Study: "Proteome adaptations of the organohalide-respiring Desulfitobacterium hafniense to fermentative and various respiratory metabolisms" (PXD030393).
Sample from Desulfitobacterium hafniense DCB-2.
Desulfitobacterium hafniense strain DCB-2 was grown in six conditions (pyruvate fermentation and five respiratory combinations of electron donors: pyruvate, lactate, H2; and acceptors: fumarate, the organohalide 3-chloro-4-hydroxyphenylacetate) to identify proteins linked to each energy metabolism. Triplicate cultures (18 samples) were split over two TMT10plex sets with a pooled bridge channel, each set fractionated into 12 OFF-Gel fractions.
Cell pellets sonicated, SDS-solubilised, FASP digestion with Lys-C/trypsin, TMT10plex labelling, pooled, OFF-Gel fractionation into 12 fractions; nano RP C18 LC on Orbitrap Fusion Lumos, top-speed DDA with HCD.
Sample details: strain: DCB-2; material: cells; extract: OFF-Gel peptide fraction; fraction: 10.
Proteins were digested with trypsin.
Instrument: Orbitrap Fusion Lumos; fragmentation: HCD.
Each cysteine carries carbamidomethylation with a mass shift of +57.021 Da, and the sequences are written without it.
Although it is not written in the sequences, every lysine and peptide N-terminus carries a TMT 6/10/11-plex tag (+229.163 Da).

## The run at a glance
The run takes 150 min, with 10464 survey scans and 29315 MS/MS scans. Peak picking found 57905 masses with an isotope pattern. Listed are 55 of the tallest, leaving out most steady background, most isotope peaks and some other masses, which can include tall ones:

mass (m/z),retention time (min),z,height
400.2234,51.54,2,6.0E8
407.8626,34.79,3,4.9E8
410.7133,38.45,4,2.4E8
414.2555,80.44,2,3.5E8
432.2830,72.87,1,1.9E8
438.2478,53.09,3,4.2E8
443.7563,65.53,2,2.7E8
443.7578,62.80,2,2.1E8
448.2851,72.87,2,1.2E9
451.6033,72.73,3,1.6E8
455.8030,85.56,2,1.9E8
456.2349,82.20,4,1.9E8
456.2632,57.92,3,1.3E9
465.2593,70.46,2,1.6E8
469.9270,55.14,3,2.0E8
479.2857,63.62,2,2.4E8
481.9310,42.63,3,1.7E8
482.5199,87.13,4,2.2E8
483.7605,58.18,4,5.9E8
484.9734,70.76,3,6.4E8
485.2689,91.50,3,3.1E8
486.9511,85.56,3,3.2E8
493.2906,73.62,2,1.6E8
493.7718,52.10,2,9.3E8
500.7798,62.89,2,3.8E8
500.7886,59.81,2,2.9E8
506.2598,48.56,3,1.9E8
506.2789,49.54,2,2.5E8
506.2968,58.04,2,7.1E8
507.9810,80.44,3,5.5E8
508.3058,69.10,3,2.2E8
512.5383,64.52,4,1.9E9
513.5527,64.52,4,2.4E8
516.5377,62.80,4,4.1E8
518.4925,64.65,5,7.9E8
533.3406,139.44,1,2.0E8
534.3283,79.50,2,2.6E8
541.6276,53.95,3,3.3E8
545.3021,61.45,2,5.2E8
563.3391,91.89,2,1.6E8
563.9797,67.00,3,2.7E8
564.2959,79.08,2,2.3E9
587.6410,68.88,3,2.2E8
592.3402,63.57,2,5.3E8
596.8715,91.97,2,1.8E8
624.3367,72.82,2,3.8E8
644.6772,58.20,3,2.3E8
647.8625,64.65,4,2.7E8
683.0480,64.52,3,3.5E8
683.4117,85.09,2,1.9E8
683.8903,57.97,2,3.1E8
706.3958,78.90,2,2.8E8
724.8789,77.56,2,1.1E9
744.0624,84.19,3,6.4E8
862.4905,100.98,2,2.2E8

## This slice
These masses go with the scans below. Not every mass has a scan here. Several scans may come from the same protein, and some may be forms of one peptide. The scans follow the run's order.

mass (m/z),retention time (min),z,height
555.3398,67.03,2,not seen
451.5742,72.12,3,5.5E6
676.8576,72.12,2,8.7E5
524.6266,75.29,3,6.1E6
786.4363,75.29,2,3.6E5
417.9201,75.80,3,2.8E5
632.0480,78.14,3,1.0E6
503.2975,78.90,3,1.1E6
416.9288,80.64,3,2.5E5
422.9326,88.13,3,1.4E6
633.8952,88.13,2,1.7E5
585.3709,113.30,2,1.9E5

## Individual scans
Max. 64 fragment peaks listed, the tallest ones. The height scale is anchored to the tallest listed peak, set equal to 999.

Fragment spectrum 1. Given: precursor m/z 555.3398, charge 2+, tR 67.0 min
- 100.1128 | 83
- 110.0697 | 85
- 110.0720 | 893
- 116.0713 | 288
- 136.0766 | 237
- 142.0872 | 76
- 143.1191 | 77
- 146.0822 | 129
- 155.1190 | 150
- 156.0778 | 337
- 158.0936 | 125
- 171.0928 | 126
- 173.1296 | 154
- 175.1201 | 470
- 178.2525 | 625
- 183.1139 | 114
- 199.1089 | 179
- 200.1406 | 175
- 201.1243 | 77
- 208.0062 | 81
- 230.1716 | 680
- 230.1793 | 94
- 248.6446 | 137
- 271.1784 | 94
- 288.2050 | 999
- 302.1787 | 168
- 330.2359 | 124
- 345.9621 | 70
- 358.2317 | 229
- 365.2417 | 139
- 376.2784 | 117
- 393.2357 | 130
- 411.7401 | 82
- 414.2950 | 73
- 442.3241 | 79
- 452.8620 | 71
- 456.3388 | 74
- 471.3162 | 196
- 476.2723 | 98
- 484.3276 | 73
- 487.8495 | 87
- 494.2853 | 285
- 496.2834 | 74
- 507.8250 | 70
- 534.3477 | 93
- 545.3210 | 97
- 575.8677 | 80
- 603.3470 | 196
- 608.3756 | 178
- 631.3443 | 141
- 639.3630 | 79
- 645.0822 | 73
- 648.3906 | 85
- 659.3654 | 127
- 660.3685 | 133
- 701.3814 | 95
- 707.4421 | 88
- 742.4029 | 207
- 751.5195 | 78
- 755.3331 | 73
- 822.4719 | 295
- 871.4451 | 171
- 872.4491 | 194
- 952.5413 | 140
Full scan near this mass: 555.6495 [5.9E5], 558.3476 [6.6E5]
Fragment assignments:
110.07: imm(H)
158.09: y1-NH3
175.12: y1
230.17: cleaved tag
271.18: y2-NH3
288.21: y2
330.24: a1
358.23: b1
411.74: b5^2
471.32: b2
608.38: b3
639.36: y5
707.44: b4
822.47: b5
Peptide: QLHVDLR (confidence 95%)
From: Altronate dehydratase (Dhaf_3275, B8G2E3)

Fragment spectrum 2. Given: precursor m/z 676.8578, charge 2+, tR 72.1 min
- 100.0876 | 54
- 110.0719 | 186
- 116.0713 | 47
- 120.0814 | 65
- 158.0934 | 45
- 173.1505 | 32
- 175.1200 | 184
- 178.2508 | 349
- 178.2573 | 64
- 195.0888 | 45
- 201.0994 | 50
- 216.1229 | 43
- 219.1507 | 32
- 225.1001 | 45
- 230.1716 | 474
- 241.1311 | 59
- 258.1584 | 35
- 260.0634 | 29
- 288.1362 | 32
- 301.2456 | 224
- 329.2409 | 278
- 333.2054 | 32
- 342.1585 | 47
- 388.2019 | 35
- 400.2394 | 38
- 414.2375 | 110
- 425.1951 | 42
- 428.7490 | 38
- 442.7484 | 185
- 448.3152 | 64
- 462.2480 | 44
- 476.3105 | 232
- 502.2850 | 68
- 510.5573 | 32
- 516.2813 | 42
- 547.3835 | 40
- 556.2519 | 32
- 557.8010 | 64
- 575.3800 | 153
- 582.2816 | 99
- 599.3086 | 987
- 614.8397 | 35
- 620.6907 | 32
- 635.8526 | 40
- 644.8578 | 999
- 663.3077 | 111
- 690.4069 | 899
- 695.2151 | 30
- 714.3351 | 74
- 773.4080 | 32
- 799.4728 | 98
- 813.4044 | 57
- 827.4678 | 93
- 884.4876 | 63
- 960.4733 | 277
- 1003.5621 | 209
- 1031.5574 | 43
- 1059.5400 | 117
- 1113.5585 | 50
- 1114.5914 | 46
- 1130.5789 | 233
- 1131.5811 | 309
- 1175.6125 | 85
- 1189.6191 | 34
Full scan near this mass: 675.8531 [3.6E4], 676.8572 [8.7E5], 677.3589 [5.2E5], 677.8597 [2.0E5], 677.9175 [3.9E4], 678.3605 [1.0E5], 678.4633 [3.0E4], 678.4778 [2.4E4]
Fragment assignments:
110.07: imm(H)
120.08: imm(F)
158.09: y1-NH3
175.12: y1
230.17: cleaved tag
258.16: y2-CH4SO
301.25: a1
329.24: b1
342.16: internal HGF
414.24: b5^2
442.75: b6^2
448.32: a2
462.25: y4-CH4SO
476.31: b2
516.28: b7^2
547.38: a3
575.38: b3
599.31: y5-CH4SO
644.86: p-CH4SO^2
663.31: y5
690.41: b4
714.34: y6-CH4SO
799.47: a5
813.40: y7-CH4SO
827.47: b5
884.49: b6
960.47: y8-CH4SO
1003.56: a7
1031.56: b7
1114.59: b8-CH4SO
Peptide: VFVDHGFM[Oxidation]R (confidence 99%)
From: GMP synthase [glutamine-hydrolyzing] (guaA, B8FNW7)

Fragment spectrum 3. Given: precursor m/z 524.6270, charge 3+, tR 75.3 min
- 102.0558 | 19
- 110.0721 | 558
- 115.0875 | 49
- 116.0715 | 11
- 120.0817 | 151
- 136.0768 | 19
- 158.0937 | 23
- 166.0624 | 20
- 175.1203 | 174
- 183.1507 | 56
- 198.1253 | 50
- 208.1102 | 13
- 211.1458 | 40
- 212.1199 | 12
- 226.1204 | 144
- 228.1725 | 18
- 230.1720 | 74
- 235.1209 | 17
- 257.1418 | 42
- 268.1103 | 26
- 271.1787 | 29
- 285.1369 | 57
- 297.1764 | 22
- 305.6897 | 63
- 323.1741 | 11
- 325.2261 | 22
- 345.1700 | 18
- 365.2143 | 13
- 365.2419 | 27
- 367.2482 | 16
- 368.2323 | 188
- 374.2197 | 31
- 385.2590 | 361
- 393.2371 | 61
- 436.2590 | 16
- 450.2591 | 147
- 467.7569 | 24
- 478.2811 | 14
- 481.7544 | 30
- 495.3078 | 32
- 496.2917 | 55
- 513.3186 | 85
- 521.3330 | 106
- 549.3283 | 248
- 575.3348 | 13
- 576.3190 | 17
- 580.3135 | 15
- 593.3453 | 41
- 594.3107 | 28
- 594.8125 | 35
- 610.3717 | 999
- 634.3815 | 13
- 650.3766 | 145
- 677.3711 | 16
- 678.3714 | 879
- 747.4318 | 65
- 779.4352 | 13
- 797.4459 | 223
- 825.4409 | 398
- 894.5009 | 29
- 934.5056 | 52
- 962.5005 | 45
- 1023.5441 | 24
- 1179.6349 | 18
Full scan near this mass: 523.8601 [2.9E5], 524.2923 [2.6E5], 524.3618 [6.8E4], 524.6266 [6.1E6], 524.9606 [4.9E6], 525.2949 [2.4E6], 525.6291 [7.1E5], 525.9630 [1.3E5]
Fragment assignments:
102.06: imm(E)
110.07: imm(H)
120.08: imm(F)
136.08: imm(Y)
158.09: y1-NH3
175.12: y1
183.15: internal PI-CO
198.13: internal PQ-CO
211.15: internal PI
226.12: internal PQ
230.17: cleaved tag
235.12: internal HP
257.14: internal FH-CO
271.18: y2-NH3
285.14: internal FH
297.18: y5-NH3^2
305.69: y5^2
323.17: internal PQP
365.24: a1
367.25: y3-H2O
368.23: y3-NH3
374.22: y6^2
385.26: y3
393.24: b1
436.26: internal PQPI
450.26: b2
481.75: b6^2
495.31: y4-H2O
496.29: y4-NH3
513.32: y4
521.33: a3
549.33: b3
593.35: y5-NH3
594.31: b8^2
594.81: b8^2 M+1
610.37: y5
650.38: a4
678.37: b4
747.43: y6
797.45: a5
825.44: b5
894.50: y7
934.51: a6
962.50: b6
1023.54: y8
1179.63: y10
Peptide: YGVEFHPQPIR (confidence 99%)
From: Peptide chain release factor 3 (prfC, B8G1M0)

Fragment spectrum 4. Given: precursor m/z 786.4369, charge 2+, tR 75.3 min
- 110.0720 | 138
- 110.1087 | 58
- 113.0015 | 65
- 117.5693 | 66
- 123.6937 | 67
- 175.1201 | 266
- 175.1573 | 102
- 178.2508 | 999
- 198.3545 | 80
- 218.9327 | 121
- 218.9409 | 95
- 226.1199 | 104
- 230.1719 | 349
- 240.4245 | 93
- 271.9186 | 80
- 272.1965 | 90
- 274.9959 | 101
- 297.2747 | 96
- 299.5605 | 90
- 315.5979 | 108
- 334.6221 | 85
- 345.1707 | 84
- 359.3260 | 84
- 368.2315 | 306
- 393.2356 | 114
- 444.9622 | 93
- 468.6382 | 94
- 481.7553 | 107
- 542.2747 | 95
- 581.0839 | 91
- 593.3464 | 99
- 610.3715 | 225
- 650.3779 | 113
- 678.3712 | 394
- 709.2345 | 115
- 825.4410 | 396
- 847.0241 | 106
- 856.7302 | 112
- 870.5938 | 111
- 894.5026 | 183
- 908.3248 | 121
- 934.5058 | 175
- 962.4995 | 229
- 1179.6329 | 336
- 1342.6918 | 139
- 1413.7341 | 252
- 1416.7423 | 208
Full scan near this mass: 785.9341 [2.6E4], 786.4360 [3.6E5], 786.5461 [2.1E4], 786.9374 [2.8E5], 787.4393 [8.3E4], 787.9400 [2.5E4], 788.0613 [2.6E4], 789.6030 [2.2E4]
The same neutral mass as scan 3, at another charge and at about the same time. Recurring here: scan 3's b4, b5, b6, b6^2, y1, y5, y7 and y10.
Fragment assignments:
110.07: imm(H)
175.12: y1
230.17: cleaved tag
368.23: y3-NH3
393.24: b1
481.76: b6^2
593.35: y5-NH3
610.37: y5
650.38: a4
678.37: b4
825.44: b5
894.50: y7
934.51: a6
962.50: b6
1179.63: y10
Peptide: YGVEFHPQPIR (confidence 99%)
From: Peptide chain release factor 3 (prfC, B8G1M0)

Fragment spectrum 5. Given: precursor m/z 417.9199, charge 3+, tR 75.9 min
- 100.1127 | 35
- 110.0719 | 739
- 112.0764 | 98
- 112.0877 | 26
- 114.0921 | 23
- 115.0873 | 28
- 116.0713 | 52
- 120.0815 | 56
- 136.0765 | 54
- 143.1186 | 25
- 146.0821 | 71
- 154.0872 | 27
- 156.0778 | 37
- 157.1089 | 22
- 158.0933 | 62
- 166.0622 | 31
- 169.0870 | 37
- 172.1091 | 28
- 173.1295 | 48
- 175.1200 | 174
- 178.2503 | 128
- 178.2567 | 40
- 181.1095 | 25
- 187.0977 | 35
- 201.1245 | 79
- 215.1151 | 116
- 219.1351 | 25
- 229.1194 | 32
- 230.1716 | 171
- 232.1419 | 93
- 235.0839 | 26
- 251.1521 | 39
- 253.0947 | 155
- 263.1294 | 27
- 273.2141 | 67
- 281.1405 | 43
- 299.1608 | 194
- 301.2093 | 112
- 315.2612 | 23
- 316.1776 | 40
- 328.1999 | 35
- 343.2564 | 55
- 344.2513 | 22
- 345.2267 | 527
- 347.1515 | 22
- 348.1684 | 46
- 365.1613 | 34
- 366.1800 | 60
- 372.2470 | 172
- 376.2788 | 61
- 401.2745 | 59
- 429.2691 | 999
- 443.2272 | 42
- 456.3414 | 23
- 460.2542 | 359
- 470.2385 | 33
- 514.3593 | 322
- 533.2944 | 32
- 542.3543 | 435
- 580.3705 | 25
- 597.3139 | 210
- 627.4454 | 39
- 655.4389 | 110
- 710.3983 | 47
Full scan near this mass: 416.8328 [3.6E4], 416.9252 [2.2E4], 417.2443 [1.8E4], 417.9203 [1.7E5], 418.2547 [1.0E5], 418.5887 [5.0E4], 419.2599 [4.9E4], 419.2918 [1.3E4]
Fragment assignments: no ion series assigned
Peptide: not identified

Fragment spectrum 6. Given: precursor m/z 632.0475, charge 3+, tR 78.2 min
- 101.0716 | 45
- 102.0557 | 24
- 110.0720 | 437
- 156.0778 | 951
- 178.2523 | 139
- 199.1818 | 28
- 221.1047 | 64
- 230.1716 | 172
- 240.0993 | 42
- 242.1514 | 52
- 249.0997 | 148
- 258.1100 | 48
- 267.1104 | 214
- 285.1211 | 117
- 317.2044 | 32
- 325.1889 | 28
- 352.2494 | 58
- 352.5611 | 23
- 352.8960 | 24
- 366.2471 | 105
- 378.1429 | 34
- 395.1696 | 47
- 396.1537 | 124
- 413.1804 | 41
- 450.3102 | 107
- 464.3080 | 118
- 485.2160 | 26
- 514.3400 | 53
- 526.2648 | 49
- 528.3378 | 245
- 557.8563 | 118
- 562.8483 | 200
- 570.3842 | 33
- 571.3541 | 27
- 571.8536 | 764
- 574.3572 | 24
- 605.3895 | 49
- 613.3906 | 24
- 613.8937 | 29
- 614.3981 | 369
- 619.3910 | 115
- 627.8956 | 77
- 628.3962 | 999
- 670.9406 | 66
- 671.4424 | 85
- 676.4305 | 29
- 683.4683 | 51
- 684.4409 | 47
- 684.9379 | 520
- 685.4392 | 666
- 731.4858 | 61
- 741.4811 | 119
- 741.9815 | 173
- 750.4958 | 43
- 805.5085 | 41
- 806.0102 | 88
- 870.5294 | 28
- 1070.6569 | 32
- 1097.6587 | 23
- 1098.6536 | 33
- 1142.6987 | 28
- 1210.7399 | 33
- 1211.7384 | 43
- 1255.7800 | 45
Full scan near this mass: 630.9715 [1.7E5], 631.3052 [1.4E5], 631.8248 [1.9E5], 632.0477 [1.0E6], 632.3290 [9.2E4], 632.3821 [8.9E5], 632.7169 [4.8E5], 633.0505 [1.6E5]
Fragment assignments:
101.07: imm(Q)
102.06: imm(E)
110.07: imm(H)
156.08: y1
230.17: cleaved tag
240.10: internal QE-H2O
242.15: internal IQ
258.11: internal QE
267.11: y2-H2O
285.12: y2
317.20: b1
325.19: internal PVQ
366.25: b3^2
395.17: y3-H2O
396.15: y3-NH3
413.18: y3
464.31: b5^2
526.26: y4
528.34: b6^2
562.85: b7-H2O^2
571.85: b7^2
619.39: b8-H2O^2
628.40: b8^2
676.43: b9-NH3^2
684.94: b9^2
685.44: b9^2 M+1
731.49: b3
741.48: b10^2
741.98: b10^2 M+1
805.51: b11^2
1142.70: b7
1255.78: b8
Peptide: SGKPVQSLIIQEH (confidence 99%)
From: Altronate dehydratase (Dhaf_3275, B8G2E3)

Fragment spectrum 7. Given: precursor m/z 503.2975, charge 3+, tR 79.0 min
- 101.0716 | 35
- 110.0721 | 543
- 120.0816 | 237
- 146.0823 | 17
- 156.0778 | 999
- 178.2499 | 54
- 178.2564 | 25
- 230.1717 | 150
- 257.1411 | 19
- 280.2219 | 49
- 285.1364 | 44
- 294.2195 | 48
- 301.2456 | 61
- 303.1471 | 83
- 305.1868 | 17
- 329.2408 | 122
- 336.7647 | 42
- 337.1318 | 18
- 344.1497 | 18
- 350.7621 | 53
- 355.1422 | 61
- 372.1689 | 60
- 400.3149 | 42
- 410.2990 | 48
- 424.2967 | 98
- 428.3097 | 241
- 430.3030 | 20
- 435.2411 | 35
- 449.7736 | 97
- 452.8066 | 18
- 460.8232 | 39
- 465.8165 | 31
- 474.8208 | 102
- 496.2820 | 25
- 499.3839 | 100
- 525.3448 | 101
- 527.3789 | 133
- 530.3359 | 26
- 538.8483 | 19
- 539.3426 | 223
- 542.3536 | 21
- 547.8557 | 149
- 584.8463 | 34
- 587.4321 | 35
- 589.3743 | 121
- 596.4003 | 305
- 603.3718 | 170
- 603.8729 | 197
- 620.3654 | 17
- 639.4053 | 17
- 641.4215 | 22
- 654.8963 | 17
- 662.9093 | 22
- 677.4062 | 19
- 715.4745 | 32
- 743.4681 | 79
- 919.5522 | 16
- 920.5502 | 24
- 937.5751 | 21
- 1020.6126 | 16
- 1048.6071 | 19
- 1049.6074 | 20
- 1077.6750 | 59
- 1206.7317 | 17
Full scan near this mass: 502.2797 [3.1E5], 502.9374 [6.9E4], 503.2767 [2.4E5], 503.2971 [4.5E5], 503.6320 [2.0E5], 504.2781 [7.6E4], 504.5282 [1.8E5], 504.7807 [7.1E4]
Fragment assignments:
101.07: imm(Q)
110.07: imm(H)
120.08: imm(F)
156.08: y1
230.17: cleaved tag
285.14: y2-H2O
294.22: b1^2
303.15: y2
350.76: b2^2
424.30: b3^2
465.82: b4-H2O^2
474.82: b4^2
530.34: b5-H2O^2
539.34: b5^2
587.43: b1
603.37: b6^2
603.87: b6^2 M+1
1077.68: b5
Peptide: KIFTEQFH (confidence 99%)
From: GMP synthase [glutamine-hydrolyzing] (guaA, B8FNW7)

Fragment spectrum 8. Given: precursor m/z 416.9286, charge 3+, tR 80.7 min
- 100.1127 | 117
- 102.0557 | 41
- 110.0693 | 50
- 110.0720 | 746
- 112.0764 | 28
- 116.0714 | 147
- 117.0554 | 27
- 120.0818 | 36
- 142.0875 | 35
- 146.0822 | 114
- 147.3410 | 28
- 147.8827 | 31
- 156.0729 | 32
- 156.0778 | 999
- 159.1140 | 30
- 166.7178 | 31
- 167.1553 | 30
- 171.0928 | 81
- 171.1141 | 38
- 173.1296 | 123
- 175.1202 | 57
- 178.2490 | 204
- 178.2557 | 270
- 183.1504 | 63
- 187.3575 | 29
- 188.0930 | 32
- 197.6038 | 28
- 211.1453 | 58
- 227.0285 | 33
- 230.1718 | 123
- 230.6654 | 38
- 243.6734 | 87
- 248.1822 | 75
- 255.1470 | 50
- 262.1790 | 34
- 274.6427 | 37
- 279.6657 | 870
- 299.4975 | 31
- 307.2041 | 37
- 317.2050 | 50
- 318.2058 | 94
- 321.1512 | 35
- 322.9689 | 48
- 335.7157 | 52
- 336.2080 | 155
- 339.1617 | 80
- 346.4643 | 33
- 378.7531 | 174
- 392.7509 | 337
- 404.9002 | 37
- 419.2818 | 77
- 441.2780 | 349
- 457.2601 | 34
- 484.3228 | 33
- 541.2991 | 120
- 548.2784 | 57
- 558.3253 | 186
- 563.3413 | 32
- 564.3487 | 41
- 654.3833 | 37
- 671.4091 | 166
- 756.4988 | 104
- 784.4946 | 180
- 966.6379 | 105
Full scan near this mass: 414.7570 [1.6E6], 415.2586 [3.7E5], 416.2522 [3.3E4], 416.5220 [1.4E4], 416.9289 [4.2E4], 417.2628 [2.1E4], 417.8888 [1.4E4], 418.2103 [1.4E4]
Fragment assignments:
110.07: imm(H)
156.08: y1
183.15: internal LP-CO
211.15: internal LP
230.17: cleaved tag
255.15: y2
279.67: b3^2
336.21: b4^2
392.75: b5^2
441.28: b6^2
541.30: b3-NH3
558.33: b3
654.38: b4-NH3
671.41: b4
756.50: a5
784.49: b5
Peptide: RGDILPLVH (confidence 99%)
From: Stage 0 sporulation protein A homolog (Dhaf_4674, B8FXS0)

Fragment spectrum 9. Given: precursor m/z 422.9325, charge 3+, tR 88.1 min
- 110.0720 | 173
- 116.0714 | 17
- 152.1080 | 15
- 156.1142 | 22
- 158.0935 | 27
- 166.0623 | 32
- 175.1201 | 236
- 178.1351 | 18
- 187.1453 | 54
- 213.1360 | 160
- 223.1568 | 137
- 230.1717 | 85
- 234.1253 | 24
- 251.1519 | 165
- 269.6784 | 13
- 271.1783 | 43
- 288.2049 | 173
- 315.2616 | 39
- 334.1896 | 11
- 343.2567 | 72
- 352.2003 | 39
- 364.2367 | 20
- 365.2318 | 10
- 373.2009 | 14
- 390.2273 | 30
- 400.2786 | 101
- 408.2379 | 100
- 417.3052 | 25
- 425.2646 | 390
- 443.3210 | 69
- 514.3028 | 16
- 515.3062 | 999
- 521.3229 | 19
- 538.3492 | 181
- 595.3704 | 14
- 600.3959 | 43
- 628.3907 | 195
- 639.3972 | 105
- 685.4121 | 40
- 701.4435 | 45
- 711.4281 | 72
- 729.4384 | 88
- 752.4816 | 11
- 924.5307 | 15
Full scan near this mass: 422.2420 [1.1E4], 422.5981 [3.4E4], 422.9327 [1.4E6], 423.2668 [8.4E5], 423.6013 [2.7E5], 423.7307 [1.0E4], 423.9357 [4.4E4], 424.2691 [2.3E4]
Fragment assignments:
110.07: imm(H)
158.09: y1-NH3
175.12: y1
213.14: y3^2
223.16: internal IH-CO
230.17: cleaved tag
251.15: internal IH
269.68: y4^2
271.18: y2-NH3
288.20: y2
315.26: a1
334.19: internal TIH-H2O
343.26: b1
352.20: internal TIH
364.24: internal IHI
400.28: b2
408.24: y3-NH3
425.26: y3
515.31: b3
521.32: y4-NH3
538.35: y4
600.40: a4
628.39: b4
639.40: y5
701.44: a5
711.43: b5-H2O
729.44: b5
752.48: y6
924.53: y8
Peptide: LGDLTIHIR (confidence 99%)
From: Methyl-accepting chemotaxis sensory transducer (Dhaf_4636, B8FXN6)

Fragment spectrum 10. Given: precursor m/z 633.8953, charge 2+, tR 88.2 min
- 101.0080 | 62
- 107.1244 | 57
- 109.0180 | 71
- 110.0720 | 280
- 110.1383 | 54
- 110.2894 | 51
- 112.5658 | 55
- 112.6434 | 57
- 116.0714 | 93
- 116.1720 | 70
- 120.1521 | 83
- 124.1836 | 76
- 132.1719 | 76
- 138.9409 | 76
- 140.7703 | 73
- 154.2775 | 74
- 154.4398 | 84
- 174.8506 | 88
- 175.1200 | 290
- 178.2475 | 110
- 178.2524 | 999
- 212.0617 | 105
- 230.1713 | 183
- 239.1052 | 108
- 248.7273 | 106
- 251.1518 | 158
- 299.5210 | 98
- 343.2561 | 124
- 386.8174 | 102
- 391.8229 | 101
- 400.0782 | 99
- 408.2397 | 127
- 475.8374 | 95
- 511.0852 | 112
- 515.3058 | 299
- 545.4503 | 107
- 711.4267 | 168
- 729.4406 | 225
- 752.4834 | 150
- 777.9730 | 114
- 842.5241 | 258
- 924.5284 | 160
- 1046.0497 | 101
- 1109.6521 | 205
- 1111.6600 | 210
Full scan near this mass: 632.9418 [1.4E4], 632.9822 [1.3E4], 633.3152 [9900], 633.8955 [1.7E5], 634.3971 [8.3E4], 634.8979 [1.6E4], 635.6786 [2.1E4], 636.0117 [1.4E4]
The same neutral mass as scan 9, in a different charge state and at about the same time. Shared peaks include that scan's b1, b3, b5, y1, y6 and y8.
Fragment assignments:
110.07: imm(H)
175.12: y1
230.17: cleaved tag
343.26: b1
408.24: y3-NH3
515.31: b3
711.43: b5-H2O
729.44: b5
752.48: y6
842.52: b6
924.53: y8
Peptide: LGDLTIHIR (confidence 98%)
From: Methyl-accepting chemotaxis sensory transducer (Dhaf_4636, B8FXN6)

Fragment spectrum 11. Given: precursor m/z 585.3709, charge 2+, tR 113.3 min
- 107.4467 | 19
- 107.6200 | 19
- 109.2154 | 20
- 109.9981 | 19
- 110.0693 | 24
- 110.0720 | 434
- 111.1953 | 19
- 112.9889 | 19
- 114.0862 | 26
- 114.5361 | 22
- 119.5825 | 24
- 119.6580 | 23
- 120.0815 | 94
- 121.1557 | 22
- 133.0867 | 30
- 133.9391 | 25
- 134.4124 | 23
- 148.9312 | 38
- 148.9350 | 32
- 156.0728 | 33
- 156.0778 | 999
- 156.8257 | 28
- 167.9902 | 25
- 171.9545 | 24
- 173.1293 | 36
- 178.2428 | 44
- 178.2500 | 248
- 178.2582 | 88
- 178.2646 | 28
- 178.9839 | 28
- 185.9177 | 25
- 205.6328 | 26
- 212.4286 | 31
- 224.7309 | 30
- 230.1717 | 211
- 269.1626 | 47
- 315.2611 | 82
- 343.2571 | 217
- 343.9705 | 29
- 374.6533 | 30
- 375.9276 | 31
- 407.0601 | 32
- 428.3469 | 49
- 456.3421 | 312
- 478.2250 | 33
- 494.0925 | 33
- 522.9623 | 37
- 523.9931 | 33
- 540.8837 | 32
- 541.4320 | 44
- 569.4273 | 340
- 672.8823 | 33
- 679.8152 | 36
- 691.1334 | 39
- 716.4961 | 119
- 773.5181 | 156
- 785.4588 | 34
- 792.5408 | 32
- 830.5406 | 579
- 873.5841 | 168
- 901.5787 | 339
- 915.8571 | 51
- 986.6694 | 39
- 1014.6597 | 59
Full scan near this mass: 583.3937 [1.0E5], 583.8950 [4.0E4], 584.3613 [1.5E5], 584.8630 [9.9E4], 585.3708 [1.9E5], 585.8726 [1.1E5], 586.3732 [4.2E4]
Fragment assignments:
110.07: imm(H)
120.08: imm(F)
156.08: y1
230.17: cleaved tag
269.16: y2
315.26: a1
343.26: b1
428.35: a2
456.34: b2
541.43: a3
569.43: b3
716.50: b4
773.52: b5
830.54: b6
873.58: a7
901.58: b7
986.67: a8
1014.66: b8
Peptide: LLLFGGAIH (confidence 99%)
From: Peptide chain release factor 3 (prfC, B8G1M0)

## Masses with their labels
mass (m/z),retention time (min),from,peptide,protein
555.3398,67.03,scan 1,QLHVDLR,Altronate dehydratase (B8G2E3)
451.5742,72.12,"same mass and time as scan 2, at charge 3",VFVDHGFM[Oxidation]R,guaA
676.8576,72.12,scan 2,VFVDHGFM[Oxidation]R,guaA
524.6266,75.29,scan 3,YGVEFHPQPIR,prfC
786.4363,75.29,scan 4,YGVEFHPQPIR,prfC
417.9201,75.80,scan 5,unlabelled,-
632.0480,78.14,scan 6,SGKPVQSLIIQEH,Altronate dehydratase (B8G2E3)
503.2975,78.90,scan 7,KIFTEQFH,guaA
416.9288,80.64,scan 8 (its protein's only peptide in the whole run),RGDILPLVH,Stage 0 sporulation protein A homolog (B8FXS0) (rests on one peptide)
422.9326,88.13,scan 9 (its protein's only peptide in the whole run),LGDLTIHIR,Methyl-accepting chemotaxis sensory transducer (B8FXN6) (rests on one peptide)
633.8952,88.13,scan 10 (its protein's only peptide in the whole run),LGDLTIHIR,Methyl-accepting chemotaxis sensory transducer (B8FXN6) (rests on one peptide)
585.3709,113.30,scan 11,LLLFGGAIH,prfC

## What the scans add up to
- Scans 1 and 6: 2 peptides of Altronate dehydratase (Dhaf_3275, B8G2E3). These scans cover residues 99-111 and 221-227 of its 385 residues.
- Scans 2 and 7: 2 peptides of GMP synthase [glutamine-hydrolyzing] (guaA, B8FNW7). These scans cover residues 246-254 and 263-270 of its 510 residues.
- Scans 3, 4 and 11: 2 peptides of Peptide chain release factor 3 (prfC, B8G1M0). These scans cover residues 32-40 and 518-528 of its 529 residues.